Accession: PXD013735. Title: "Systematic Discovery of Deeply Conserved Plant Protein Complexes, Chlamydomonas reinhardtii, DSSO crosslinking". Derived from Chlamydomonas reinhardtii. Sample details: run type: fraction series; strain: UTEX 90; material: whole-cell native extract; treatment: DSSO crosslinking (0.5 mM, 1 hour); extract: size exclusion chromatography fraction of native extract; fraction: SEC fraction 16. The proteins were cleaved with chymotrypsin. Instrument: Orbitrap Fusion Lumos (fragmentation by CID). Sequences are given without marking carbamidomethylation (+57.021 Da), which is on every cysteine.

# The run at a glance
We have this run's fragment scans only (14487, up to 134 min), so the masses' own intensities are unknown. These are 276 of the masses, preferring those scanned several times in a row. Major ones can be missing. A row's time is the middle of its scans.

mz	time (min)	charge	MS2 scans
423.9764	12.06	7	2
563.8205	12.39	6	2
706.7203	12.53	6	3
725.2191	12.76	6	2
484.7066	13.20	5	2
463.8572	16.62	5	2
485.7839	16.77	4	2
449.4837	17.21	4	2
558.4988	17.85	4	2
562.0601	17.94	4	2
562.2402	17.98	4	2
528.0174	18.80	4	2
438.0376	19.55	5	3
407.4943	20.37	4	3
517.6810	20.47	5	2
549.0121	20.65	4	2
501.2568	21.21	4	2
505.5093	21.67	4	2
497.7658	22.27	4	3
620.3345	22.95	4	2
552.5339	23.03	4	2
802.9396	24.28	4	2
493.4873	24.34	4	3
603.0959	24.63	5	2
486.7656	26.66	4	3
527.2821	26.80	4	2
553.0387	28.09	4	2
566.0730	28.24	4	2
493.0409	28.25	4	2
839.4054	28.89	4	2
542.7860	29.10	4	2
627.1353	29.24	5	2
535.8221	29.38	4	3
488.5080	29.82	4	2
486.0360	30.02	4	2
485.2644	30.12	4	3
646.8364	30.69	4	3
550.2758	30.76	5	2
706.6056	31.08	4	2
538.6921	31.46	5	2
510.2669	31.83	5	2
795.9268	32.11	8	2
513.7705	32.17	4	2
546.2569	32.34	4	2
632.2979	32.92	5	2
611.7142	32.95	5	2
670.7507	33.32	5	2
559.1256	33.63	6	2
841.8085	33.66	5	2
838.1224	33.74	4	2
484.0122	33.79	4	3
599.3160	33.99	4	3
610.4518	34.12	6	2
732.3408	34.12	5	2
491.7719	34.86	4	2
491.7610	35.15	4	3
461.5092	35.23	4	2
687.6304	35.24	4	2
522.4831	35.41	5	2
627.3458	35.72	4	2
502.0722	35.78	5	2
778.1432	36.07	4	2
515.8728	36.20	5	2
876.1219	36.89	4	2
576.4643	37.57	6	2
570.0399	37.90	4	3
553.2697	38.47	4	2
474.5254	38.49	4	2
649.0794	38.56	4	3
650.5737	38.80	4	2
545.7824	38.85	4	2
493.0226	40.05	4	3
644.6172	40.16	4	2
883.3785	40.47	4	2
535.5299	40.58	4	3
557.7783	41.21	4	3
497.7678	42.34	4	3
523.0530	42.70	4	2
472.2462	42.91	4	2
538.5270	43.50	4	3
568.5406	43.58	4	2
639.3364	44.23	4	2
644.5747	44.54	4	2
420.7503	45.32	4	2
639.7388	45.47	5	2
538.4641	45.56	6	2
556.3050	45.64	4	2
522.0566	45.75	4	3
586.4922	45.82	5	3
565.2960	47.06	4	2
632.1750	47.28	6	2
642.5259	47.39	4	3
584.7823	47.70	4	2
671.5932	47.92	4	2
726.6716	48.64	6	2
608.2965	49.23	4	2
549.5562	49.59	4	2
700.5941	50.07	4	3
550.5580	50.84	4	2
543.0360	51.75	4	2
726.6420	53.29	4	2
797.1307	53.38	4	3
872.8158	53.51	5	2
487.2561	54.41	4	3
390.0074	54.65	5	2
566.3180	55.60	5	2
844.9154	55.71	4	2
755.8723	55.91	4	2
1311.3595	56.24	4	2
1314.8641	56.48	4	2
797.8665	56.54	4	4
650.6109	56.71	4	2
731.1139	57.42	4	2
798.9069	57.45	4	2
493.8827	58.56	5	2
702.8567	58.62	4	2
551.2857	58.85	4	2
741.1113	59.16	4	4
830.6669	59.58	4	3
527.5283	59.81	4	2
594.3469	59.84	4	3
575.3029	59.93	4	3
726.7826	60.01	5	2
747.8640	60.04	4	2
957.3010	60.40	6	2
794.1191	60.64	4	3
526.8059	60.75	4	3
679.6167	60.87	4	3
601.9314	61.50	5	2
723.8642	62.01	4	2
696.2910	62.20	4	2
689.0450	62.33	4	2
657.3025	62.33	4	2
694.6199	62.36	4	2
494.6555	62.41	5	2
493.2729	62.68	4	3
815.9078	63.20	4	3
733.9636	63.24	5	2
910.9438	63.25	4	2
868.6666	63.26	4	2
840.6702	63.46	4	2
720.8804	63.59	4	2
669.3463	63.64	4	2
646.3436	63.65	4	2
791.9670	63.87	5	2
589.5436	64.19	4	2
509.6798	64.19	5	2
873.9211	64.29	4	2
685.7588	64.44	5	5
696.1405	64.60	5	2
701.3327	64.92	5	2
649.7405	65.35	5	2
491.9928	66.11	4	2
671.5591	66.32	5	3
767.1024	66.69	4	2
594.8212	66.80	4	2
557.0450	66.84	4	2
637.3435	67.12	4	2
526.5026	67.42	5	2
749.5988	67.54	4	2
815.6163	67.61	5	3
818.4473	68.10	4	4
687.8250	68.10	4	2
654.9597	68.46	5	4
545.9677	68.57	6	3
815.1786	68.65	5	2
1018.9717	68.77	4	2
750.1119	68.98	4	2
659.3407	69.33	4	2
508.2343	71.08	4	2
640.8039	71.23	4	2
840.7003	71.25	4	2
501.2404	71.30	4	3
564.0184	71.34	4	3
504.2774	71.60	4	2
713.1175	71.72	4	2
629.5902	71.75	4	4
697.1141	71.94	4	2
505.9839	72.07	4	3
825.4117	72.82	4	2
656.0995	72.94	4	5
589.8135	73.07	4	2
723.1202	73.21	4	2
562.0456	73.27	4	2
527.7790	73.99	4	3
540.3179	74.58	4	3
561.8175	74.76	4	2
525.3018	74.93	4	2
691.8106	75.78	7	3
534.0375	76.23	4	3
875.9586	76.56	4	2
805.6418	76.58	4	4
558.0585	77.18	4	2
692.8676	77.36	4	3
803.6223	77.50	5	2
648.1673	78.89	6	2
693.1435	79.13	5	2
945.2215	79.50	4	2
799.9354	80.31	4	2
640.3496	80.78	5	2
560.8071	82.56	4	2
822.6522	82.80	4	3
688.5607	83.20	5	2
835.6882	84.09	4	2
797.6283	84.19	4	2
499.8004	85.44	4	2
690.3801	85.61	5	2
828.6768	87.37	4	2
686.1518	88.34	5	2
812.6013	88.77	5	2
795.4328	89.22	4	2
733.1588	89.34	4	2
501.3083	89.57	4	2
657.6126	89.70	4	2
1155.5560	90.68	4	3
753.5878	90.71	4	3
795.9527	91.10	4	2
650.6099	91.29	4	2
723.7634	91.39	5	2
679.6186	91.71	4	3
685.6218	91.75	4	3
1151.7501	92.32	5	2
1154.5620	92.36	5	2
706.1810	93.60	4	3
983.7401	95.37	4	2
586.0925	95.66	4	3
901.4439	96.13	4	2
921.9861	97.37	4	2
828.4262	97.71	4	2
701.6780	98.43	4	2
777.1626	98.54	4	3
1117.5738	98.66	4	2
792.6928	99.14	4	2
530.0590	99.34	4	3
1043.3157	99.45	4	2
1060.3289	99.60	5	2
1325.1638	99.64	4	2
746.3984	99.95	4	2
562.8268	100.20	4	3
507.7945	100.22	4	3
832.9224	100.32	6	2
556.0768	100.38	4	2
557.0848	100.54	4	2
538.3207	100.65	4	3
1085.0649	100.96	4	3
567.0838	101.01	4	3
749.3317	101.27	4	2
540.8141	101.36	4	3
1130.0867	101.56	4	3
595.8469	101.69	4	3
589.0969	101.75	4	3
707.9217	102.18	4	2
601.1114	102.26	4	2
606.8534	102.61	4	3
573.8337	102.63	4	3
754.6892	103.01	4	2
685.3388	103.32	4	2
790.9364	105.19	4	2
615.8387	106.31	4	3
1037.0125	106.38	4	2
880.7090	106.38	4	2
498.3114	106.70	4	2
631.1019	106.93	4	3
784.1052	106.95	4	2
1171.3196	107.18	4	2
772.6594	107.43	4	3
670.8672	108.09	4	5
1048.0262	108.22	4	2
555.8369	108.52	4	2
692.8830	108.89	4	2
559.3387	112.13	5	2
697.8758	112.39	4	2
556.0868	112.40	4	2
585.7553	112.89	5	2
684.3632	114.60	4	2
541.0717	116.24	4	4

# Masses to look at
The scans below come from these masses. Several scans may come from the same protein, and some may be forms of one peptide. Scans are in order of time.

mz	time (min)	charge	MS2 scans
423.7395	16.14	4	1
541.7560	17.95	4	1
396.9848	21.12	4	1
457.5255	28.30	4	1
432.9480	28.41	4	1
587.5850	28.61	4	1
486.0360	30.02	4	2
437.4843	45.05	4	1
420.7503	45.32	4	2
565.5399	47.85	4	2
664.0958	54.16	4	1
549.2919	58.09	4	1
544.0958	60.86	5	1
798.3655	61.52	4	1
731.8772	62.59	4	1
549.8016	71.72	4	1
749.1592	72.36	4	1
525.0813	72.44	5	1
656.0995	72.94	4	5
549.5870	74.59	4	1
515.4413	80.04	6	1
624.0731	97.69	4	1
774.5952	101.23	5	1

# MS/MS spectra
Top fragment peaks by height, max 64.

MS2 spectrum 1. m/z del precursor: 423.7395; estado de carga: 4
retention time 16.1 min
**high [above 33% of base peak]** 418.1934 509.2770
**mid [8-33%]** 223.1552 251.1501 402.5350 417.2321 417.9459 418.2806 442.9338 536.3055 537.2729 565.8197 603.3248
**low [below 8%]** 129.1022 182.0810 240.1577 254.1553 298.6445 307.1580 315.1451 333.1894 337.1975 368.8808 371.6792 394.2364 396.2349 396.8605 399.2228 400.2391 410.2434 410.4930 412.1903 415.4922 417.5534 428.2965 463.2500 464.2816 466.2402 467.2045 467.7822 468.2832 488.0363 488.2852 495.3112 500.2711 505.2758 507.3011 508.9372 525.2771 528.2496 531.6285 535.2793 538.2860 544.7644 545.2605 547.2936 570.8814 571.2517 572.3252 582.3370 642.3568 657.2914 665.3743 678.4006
Interpreted peaks: -
Assignment: no peptide assigned

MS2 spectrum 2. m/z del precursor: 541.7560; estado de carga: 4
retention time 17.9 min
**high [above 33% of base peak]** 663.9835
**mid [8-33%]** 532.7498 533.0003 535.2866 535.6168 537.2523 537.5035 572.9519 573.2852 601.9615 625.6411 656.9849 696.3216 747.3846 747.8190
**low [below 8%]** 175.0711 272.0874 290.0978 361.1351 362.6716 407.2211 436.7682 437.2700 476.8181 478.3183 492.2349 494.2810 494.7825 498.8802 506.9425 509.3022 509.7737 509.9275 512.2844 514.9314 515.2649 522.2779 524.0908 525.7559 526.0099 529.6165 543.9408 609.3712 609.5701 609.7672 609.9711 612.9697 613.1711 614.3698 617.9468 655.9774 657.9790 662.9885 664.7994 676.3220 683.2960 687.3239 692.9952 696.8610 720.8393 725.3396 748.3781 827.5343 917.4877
Interpreted peaks:
ion	m/z
y(6)++	407.22
y(14)+++	514.93
y(15)+++	543.94
y(16)+++	572.95
y(17)+++	601.96
y(18)+++	625.64
y(19)+++	663.98
y(20)+++	693.00
b(2)	175.07
b(3)	290.10
b(4)	361.14
b(3)-H2O	272.09
precursor-H2O++++	537.25
precursor-NH3++++	537.50
y(14)+++ iso1	515.26
y(16)+++ iso1	573.29
Assignment: SSDASSSGRDSGSVAPQRHIY
Match probability: 0.90
Source protein: 5'-nucleotidase (CHLRE_10g456900v5, A0A2K3DBK2)

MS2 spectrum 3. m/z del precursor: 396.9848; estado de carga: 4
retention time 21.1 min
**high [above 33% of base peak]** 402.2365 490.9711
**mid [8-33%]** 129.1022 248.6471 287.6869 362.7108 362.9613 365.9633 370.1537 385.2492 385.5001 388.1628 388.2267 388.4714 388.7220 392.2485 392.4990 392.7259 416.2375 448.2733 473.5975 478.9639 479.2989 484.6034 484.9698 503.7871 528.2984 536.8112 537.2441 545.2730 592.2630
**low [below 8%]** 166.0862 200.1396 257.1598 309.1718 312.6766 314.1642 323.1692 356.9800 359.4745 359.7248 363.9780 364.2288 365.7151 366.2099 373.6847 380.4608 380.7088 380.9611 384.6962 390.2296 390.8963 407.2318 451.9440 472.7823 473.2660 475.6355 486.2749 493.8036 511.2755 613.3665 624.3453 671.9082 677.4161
Interpreted peaks:
ion	m/z
y(5)++	287.69
y(7)++	416.24
y(8)++	472.78
y(9)++	536.81
y(12)+++	486.27
b(4)++	257.16
y(3)-NH3++	200.14
y(7)-H2O++	407.23
y(9)-NH3++	528.30
b(4)-NH3++	248.65
b(5)-NH3	624.35
b(5)-NH3++	312.68
precursor-NH3++++	392.73
Assignment: KRLDQIQESARKL
Match probability: 0.80
Source protein: Splicing factor 3a, subunit 3 (CHLRE_06g297750v5, A0A2K3DQQ7), if the peptide is right

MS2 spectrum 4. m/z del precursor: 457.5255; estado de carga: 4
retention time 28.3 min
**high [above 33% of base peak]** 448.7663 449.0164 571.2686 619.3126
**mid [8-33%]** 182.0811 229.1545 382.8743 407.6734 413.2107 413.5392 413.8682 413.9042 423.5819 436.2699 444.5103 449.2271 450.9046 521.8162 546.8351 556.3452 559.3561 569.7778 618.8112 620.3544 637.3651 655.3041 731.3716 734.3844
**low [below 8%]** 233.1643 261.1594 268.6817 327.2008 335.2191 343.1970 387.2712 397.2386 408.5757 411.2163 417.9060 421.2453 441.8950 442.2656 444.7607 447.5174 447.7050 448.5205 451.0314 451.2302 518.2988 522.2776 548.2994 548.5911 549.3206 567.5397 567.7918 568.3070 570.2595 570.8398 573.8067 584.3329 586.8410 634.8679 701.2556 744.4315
Interpreted peaks:
ion	m/z
y(3)	387.27
y(5)	559.36
y(10)++	586.84
y(11)++	637.37
b(9)+++	343.20
b(10)++	570.84
b(11)++	634.87
b(11)+++	423.58
b(5)-H2O++	268.68
Assignment: KKPTVTSREIQTAVRL
Match probability: 0.80
Source protein: Histone H2B.3 (P54346) (or a close relative), if the peptide is right

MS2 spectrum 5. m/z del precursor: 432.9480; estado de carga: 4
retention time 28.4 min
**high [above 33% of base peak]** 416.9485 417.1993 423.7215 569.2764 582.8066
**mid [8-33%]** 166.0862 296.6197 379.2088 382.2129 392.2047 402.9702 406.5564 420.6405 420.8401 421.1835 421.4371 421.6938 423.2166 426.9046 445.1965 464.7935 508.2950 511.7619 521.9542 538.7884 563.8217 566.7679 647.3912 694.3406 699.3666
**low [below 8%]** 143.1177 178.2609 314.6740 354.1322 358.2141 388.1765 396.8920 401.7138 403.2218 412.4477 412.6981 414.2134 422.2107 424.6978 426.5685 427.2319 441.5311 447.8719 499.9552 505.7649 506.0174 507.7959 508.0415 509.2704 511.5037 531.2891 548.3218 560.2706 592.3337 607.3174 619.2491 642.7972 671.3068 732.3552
Interpreted peaks:
ion	m/z
y(1)	166.09
y(3)	379.21
y(5)	607.32
y(6)++	382.21
y(8)++	511.76
y(9)++	569.28
y(10)++	642.80
y(11)++	671.31
y(11)+++	447.87
b(3)	388.18
b(4)	445.20
b(5)++	296.62
b(6)++	354.13
b(10)++	619.25
y(9)-H2O++	560.27
a(4)	417.20
precursor-CH4SO++++	416.95
Assignment: RACGM(ox)DCVRDIGRF
Match probability: 0.98
Source protein: Uncharacterized protein (CHLRE_16g681126v5, A8JAA9)

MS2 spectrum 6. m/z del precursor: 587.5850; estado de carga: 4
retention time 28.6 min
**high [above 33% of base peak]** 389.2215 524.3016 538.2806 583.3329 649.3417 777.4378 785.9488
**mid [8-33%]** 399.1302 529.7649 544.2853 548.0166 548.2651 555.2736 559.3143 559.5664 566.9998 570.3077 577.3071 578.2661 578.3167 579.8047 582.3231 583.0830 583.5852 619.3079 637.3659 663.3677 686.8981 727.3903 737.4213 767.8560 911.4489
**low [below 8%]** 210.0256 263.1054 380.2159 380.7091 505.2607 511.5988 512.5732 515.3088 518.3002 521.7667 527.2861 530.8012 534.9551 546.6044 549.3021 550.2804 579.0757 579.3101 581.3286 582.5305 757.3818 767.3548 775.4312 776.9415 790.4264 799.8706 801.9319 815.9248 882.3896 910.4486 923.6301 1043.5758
Interpreted peaks:
ion	m/z
y(11)++	637.37
y(12)++	686.90
y(13)++	737.42
y(14)++	785.95
y(14)+++	524.30
y(15)+++	567.00
b(5)	649.34
b(6)	777.44
b(6)++	389.22
y(14)-H2O++	776.94
b(6)-H2O++	380.22
b(6)-NH3++	380.71
precursor-H2O++++	583.08
precursor-NH3++++	583.33
precursor-NH3++++ iso1	583.59
Assignment: SRYNKKPTVTSREIQTAVRL
Match probability: 0.90
Source protein: Histone H2B.3 (P54346) (or a close relative)

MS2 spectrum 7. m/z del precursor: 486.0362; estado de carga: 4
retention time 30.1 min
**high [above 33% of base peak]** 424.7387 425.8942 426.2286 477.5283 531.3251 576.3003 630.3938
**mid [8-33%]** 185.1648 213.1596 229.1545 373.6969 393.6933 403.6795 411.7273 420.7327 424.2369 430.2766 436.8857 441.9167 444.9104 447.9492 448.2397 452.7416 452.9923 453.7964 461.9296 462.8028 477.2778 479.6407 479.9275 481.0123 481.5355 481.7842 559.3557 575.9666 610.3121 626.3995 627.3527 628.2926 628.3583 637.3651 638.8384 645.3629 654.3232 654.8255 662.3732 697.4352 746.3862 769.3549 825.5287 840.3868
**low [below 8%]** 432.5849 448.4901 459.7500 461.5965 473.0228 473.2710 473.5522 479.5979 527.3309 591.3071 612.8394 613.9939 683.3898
Interpreted peaks:
ion	m/z
y(5)	559.36
y(11)++	637.37
b(12)+++	461.60
y(11)-H2O++	628.36
b(12)-NH3++	683.39
precursor-H2O++++	481.54
precursor-NH3++++	481.78
b(12)+++ iso1	461.93
Assignment: NKKPTVTSREIQTAVRL
Match probability: 0.60
Source protein: Histone H2B.3 (P54346) (or a close relative), if the peptide is right

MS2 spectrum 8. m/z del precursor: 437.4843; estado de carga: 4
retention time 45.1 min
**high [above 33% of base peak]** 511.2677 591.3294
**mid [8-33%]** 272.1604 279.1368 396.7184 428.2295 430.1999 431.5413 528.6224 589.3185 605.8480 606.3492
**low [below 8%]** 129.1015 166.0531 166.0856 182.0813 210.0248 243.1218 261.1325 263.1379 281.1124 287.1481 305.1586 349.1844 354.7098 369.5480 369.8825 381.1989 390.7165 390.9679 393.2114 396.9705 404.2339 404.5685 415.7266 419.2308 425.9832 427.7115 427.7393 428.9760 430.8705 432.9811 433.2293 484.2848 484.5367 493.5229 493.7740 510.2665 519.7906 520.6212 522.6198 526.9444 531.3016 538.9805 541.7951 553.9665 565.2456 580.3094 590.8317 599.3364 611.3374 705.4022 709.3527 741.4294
Interpreted peaks:
ion	m/z
y(1)	182.08
y(4)	580.31
y(5)	709.35
y(6)++	419.23
y(8)+++	369.55
y(9)++	611.34
y(11)+++	511.27
y(12)+++	553.97
y(12)++++	415.73
b(8)++	519.79
b(12)+++	522.62
precursor-H2O++++	432.98
precursor-NH3++++	433.23
y(8)+++ iso1	369.88
Assignment: SKFYDRLKEIREY
Match probability: 0.95
Source protein: Splicing factor 3a, subunit 3 (CHLRE_06g297750v5, A0A2K3DQQ7)

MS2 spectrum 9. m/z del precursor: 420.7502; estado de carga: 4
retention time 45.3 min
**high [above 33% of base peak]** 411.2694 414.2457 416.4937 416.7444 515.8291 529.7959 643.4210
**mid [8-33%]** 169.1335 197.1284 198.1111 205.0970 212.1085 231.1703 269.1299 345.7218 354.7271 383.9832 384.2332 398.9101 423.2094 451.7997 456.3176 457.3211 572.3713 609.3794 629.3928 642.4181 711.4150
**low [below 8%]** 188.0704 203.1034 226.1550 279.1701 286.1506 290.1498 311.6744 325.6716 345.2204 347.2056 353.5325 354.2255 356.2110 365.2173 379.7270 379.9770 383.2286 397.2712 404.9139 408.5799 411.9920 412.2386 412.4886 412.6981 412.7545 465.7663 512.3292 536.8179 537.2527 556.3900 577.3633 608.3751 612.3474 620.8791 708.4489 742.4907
Interpreted peaks:
ion	m/z
y(2)	279.17
y(7)++	451.80
y(8)++	515.83
y(9)++	572.37
y(10)++	629.39
b(2)	286.15
b(3)	423.21
b(3)++	212.11
b(4)	537.25
b(4)++	269.13
b(5)++	325.67
y(10)-NH3++	620.88
b(3)-H2O++	203.10
precursor-NH3++++	416.49
int(QVR)	384.23
precursor-NH3++++ iso1	416.74
Assignment: REHNLQVRIVRIF
Match probability: 0.99
Source protein: UDP-glucuronate decarboxylase (CHLRE_03g169400v5, A8IEW6)

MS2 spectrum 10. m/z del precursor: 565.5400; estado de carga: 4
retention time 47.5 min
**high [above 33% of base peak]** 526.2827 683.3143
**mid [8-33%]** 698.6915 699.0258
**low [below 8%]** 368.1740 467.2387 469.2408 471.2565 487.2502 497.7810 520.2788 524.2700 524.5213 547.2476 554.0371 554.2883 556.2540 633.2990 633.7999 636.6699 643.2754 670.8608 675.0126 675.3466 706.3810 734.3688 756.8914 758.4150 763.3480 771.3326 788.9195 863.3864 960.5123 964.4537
Interpreted peaks:
ion	m/z
y(9)++	497.78
y(14)++	788.92
y(14)+++	526.28
b(3)	467.24
b(5)	683.31
b(10)++	633.30
b(16)+++	636.67
b(17)+++	675.01
b(18)+++	698.69
b(6)-NH3	763.35
b(10)++ iso1	633.80
b(17)+++ iso1	675.35
b(18)+++ iso1	699.03
Assignment: RYFTDPAERESVKKSIDAF
Match probability: 0.90
Source protein: Cyanobacterial aminoacyl-tRNA synthetase CAAD domain-containing protein (CHLRE_10g433950v5, A8IAW5)

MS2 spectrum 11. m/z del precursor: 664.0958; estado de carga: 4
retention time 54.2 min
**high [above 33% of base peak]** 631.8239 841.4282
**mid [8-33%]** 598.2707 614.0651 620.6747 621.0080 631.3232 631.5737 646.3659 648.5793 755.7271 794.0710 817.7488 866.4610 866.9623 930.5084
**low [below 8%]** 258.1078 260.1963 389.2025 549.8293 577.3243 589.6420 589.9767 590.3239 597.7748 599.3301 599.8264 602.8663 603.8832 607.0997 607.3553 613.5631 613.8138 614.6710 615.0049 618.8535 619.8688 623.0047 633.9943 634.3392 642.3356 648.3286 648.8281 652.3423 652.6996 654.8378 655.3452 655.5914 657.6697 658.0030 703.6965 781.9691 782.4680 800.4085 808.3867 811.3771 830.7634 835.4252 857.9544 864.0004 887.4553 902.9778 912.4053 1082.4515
Interpreted peaks: -
Assignment: none found

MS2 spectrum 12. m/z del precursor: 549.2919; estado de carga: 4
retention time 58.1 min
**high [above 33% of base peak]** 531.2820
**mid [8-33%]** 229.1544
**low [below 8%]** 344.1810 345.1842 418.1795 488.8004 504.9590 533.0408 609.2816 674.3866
Interpreted peaks:
ion	m/z
y(8)++	488.80
b(10)++	609.28
precursor-CH4SO++++	533.04
Assignment: REGLERM(ox)VDDFKKRLGVE with an M+1 precursor
Match probability: 0.60
Source protein: UDP-glucuronate decarboxylase (CHLRE_03g169400v5, A8IEW6), if the peptide is right

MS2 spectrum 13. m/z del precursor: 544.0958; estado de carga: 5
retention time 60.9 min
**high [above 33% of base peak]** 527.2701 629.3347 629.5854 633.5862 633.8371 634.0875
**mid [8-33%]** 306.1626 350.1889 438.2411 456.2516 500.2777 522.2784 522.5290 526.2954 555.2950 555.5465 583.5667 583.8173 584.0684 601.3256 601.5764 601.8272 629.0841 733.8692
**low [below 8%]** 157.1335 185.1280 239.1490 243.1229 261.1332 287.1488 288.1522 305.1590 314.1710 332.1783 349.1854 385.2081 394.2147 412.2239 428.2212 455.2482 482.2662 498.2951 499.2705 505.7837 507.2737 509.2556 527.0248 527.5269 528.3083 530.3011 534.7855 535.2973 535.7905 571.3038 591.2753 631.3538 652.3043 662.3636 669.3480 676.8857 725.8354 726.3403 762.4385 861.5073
Interpreted peaks:
ion	m/z
y(6)++	412.22
b(2)	185.13
b(3)	314.17
b(4)	385.21
b(5)	498.30
y(4)-NH3++	261.13
a(2)	157.13
Assignment: ALEALIENPKTQRGENKWVDKIY with an M+1 precursor
Match probability: 0.55
Source protein: Elongation factor Tu, chloroplastic (tufA, P17746), if the peptide is right

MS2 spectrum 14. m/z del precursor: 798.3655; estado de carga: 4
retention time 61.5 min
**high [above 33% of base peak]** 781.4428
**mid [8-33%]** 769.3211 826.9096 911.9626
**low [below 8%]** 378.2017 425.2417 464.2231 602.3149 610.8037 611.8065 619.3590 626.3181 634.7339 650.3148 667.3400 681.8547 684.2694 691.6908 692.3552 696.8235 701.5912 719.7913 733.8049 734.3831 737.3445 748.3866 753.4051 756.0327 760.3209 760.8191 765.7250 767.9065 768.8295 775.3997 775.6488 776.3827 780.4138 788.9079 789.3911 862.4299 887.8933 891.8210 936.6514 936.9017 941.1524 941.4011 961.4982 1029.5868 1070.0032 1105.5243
Interpreted peaks: -
Assignment: no peptide assigned

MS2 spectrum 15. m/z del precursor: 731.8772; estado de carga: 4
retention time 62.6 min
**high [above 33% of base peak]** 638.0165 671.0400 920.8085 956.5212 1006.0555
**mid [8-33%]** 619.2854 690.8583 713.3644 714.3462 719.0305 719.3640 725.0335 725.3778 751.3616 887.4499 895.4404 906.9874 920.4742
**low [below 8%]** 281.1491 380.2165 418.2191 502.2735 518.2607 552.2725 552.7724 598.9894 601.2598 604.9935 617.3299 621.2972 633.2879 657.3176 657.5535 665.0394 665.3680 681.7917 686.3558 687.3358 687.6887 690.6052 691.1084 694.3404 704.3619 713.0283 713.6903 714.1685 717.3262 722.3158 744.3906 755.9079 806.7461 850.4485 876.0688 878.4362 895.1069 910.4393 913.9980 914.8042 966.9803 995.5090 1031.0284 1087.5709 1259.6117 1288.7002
Interpreted peaks:
ion	m/z
y(6)	694.34
y(7)	751.36
y(23)+++	895.11
b(16)++	995.51
b(17)++	1031.03
b(17)+++	687.69
b(18)++	1087.57
b(18)+++	725.38
b(19)+++	744.39
b(23)+++	887.45
b(24)+++	920.47
y(23)+++ iso1	895.44
b(24)+++ iso1	920.81
Assignment: IKIYEDEDKARKEEIEALGGEDKVF
Match probability: 0.90
Source protein: Splicing factor 3a, subunit 3 (CHLRE_06g297750v5, A0A2K3DQQ7)

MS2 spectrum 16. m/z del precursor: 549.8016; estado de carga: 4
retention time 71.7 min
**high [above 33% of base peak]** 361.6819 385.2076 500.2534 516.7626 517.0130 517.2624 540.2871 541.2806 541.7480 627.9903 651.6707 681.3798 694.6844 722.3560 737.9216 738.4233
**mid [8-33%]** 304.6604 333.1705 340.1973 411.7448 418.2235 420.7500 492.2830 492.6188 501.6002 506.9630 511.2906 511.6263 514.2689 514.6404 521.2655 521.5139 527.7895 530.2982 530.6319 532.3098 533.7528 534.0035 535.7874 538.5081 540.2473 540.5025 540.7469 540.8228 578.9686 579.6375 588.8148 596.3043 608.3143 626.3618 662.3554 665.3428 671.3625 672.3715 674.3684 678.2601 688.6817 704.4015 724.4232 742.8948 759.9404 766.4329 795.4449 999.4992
Interpreted peaks:
ion	m/z
y(6)	608.31
y(6)++	304.66
y(7)++	333.17
y(8)	722.36
y(8)++	361.68
y(9)++	418.22
b(12)++	681.38
b(13)++	737.92
b(13)+++	492.28
b(14)++	766.43
b(14)+++	511.29
b(15)+++	530.30
b(20)+++	672.37
int(AIEA)	385.21
b(13)+++ iso1	492.62
b(15)+++ iso1	530.63
b(13)++ iso1	738.42
Assignment: LHQAIEALRSEILGGGGRVGY
Match probability: 0.90
Source protein: DRBM domain-containing protein (CHLRE_05g232004v5, A0A2K3DRX8)

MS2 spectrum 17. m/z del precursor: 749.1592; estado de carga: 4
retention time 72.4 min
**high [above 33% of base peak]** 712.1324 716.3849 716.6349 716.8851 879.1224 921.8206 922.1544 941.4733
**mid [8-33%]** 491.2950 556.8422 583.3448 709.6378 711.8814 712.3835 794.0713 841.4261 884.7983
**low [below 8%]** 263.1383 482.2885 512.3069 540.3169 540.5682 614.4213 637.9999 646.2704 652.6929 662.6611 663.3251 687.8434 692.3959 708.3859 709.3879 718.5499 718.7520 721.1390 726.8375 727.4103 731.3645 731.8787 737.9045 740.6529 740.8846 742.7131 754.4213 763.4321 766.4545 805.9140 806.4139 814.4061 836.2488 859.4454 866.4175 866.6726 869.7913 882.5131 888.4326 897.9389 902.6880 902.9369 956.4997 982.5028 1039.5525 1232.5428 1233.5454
Interpreted peaks:
ion	m/z
y(6)	614.42
y(11)++	556.84
y(14)++	692.40
y(21)+++	727.41
b(7)	814.41
b(14)++	805.91
b(17)++	941.47
b(22)+++	794.07
b(24)+++	841.43
b(25)+++	879.12
b(26)+++	921.82
b(14)++ iso1	806.41
b(26)+++ iso1	922.15
Assignment: ARQVETENINRGIEGVDARGVDAALKVL
Match probability: 0.90
Source protein: Coiled-coil domain-containing protein (CHLRE_14g629500v5, A0A2K3CYL1)

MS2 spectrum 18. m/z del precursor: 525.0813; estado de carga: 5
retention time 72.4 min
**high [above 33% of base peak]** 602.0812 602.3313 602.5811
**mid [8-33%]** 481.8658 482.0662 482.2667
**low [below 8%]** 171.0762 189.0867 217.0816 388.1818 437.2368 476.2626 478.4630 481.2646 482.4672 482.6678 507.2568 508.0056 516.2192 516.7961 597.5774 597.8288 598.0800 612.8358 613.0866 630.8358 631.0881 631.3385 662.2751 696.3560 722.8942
Interpreted peaks:
ion	m/z
y(22)^5	481.87
b(2)	217.08
b(13)+++	481.26
a(2)	189.09
y(22)^5 iso1	482.07
y(22)^5 iso2	482.27
y(22)^5 iso3	482.47
Assignment: TDPAERESVKKSIDAFVKSVTGEK
Match probability: 0.60
Source protein: Cyanobacterial aminoacyl-tRNA synthetase CAAD domain-containing protein (CHLRE_10g433950v5, A8IAW5), if the peptide is right

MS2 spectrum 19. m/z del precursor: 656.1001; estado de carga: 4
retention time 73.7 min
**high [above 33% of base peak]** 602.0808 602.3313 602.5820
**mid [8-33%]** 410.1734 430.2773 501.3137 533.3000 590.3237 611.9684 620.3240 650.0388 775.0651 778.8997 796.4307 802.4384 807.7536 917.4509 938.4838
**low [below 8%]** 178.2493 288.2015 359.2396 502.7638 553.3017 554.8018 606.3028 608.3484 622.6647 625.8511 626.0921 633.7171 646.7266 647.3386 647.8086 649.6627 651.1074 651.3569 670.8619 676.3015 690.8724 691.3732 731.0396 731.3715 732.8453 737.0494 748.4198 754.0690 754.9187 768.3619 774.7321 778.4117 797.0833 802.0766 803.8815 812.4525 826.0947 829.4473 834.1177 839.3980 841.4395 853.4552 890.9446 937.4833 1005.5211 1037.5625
Interpreted peaks:
ion	m/z
y(6)	620.32
y(7)	748.42
y(13)++	690.87
y(14)++	754.92
y(17)+++	608.35
y(18)+++	651.36
y(22)+++	802.44
y(22)++++	602.08
b(14)++	778.90
b(17)++	937.48
y(22)++++ iso1	602.33
y(22)++++ iso2	602.58
y(13)++ iso1	691.37
Assignment: TDPAERESVKKSIDAFVKSVTGEK
Match probability: 0.90
Source protein: Cyanobacterial aminoacyl-tRNA synthetase CAAD domain-containing protein (CHLRE_10g433950v5, A8IAW5)

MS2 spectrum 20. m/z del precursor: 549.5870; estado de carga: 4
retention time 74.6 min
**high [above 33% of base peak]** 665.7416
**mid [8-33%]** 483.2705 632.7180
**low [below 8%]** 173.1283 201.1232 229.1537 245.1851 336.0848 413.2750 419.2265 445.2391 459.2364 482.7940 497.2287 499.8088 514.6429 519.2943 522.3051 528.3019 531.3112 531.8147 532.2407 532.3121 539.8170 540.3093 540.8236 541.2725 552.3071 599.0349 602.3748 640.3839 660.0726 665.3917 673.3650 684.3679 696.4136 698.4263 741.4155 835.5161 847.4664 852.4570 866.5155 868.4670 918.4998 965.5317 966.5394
Interpreted peaks:
ion	m/z
y(11)++	602.37
y(17)+++	599.03
y(18)+++	632.72
y(19)+++	665.74
b(2)	201.12
b(11)++	532.31
b(5)-NH3	540.31
a(2)	173.13
Assignment: TVVTRPPGAIATGKIVNILKF
Match probability: 0.90
Source protein: Coatomer subunit gamma (CHLRE_06g310750v5, A0A2K3DRN1)

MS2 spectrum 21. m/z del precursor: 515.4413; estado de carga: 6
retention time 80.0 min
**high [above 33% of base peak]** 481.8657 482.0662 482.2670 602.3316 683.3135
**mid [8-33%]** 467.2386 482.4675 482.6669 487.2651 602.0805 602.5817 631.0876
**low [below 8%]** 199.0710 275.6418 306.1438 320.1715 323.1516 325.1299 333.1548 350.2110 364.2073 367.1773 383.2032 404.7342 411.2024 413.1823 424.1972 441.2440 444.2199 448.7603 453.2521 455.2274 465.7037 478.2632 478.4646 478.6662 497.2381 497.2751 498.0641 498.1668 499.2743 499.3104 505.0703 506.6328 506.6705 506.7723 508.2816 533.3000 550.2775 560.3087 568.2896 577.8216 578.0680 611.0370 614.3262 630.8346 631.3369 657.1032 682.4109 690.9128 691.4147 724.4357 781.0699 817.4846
Interpreted peaks:
ion	m/z
y(5)	533.30
b(2)	320.17
b(3)	467.24
b(4)	568.29
b(5)	683.31
b(4)-H2O	550.28
b(4)-H2O++	275.64
b(5)-H2O++	333.15
Assignment: RYFTDPAERESVKKSIDAFVKSVTGEK
Match probability: 0.60
Source protein: Cyanobacterial aminoacyl-tRNA synthetase CAAD domain-containing protein (CHLRE_10g433950v5, A8IAW5), if the peptide is right

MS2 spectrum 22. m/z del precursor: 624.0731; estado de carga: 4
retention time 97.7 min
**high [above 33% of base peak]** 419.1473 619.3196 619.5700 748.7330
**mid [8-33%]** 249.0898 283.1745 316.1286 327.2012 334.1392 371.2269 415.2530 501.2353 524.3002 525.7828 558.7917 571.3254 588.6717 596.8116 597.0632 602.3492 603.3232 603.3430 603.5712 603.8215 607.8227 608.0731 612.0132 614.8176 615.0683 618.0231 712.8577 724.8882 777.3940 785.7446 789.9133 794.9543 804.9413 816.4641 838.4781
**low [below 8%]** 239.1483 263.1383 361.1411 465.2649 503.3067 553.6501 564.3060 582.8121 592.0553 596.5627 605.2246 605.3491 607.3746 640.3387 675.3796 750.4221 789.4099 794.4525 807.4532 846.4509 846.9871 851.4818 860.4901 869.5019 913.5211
Interpreted peaks:
ion	m/z
y(9)++	525.78
y(13)++	724.89
y(14)++	789.41
y(15)+++	564.31
y(20)+++	748.73
b(2)	249.09
b(13)-H2O++	712.86
precursor-CH4SO++++	607.82
precursor-H2O++++	619.32
precursor-NH3++++	619.57
int(KLE)	371.23
precursor-CH4SO++++ iso1	608.07
y(14)++ iso1	789.91
Assignment: M(ox)TPEQAKLEGLIDEIIRGKGDY with an M+1 precursor
Match probability: 0.60
Source protein: ATP-dependent Clp protease proteolytic subunit (CHLRE_06g299650v5, A8INX1), if the peptide is right

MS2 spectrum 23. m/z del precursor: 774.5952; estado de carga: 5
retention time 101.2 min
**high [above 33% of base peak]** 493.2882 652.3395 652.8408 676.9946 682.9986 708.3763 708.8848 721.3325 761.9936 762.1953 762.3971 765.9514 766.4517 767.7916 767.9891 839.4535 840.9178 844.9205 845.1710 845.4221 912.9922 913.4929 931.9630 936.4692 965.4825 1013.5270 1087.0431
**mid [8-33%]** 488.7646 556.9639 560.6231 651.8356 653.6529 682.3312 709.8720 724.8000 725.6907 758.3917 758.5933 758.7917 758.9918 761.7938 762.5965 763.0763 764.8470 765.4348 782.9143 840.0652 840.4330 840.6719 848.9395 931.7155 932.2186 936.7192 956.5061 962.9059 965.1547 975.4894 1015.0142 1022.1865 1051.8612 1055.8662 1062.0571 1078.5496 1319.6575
Interpreted peaks:
ion	m/z
y(14)++	782.91
y(15)++	839.45
y(16)++	912.99
y(17)++	956.51
y(18)++	1013.53
y(19)++	1087.04
y(26)+++	965.15
b(4)	493.29
b(9)++	488.76
b(16)++	848.94
b(19)+++	682.33
b(16)-NH3++	840.43
precursor-CH4SO^5	761.79
precursor-CH4SO^5 iso1	761.99
precursor-CH4SO^5 iso2	762.20
precursor-CH4SO^5 iso3	762.40
y(16)++ iso1	913.49
y(26)+++ iso1	965.48
Assignment: KQVHPDTGISSKAM(ox)SIM(ox)NSFINDIFEKVATEASKL
Match probability: 0.90
Source protein: Histone H2B.3 (P54346) (or a close relative)

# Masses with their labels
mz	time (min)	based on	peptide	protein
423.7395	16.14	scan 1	unassigned	-
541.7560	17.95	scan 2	SSDASSSGRDSGSVAPQRHIY	5'-nucleotidase (A0A2K3DBK2)
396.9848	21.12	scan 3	KRLDQIQESARKL (uncertain)	Splicing factor 3a, subunit 3 (A0A2K3DQQ7), if the peptide is right
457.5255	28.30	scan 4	KKPTVTSREIQTAVRL (uncertain)	Histone H2B.3 (P54346) (or a close relative), if the peptide is right
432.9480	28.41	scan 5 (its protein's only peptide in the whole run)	RACGM(ox)DCVRDIGRF	Uncharacterized protein (A8JAA9) (rests on one peptide)
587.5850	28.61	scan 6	SRYNKKPTVTSREIQTAVRL	Histone H2B.3 (P54346) (or a close relative)
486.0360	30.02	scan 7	NKKPTVTSREIQTAVRL (uncertain)	Histone H2B.3 (P54346) (or a close relative), if the peptide is right
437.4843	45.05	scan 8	SKFYDRLKEIREY	Splicing factor 3a, subunit 3 (A0A2K3DQQ7)
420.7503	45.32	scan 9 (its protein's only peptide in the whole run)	REHNLQVRIVRIF	UDP-glucuronate decarboxylase (A8IEW6) (rests on one peptide)
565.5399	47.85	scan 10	RYFTDPAERESVKKSIDAF	Cyanobacterial aminoacyl-tRNA synthetase CAAD domain-containing protein (A8IAW5)
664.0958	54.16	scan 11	unassigned	-
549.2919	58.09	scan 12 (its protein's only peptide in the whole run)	REGLERM(ox)VDDFKKRLGVE with an M+1 precursor (uncertain)	UDP-glucuronate decarboxylase (A8IEW6), if the peptide is right (rests on one peptide)
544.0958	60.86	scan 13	ALEALIENPKTQRGENKWVDKIY with an M+1 precursor (uncertain)	tufA, if the peptide is right
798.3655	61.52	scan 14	unassigned	-
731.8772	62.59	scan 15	IKIYEDEDKARKEEIEALGGEDKVF	Splicing factor 3a, subunit 3 (A0A2K3DQQ7)
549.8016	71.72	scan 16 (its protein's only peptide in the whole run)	LHQAIEALRSEILGGGGRVGY	DRBM domain-containing protein (A0A2K3DRX8) (rests on one peptide)
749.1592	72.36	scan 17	ARQVETENINRGIEGVDARGVDAALKVL	Coiled-coil domain-containing protein (A0A2K3CYL1)
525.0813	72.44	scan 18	TDPAERESVKKSIDAFVKSVTGEK (uncertain)	Cyanobacterial aminoacyl-tRNA synthetase CAAD domain-containing protein (A8IAW5), if the peptide is right
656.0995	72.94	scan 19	TDPAERESVKKSIDAFVKSVTGEK	Cyanobacterial aminoacyl-tRNA synthetase CAAD domain-containing protein (A8IAW5)
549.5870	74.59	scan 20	TVVTRPPGAIATGKIVNILKF	Coatomer subunit gamma (A0A2K3DRN1)
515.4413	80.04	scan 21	RYFTDPAERESVKKSIDAFVKSVTGEK (uncertain)	Cyanobacterial aminoacyl-tRNA synthetase CAAD domain-containing protein (A8IAW5), if the peptide is right
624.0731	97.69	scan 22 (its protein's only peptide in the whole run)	M(ox)TPEQAKLEGLIDEIIRGKGDY with an M+1 precursor (uncertain)	ATP-dependent Clp protease proteolytic subunit (A8INX1), if the peptide is right (rests on one peptide)
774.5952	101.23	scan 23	KQVHPDTGISSKAM(ox)SIM(ox)NSFINDIFEKVATEASKL	Histone H2B.3 (P54346) (or a close relative)

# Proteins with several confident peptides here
- Scans 6 and 23: 2 peptides of Histone H2B.3 (P54346). These scans cover residues 75-129 of its 153 residues. Each could also come from a close relative. Scans 4 and 7 may belong here too.
- Scans 8 and 15: 2 peptides of Splicing factor 3a, subunit 3 (CHLRE_06g297750v5, A0A2K3DQQ7). These scans cover residues 59-96 of its 543 residues. Scan 3 may belong here too.
- Scans 10 and 19: 2 peptides of Cyanobacterial aminoacyl-tRNA synthetase CAAD domain-containing protein (CHLRE_10g433950v5, A8IAW5). These scans cover residues 125-151 of its 151 residues. Scans 18 and 21 may belong here too.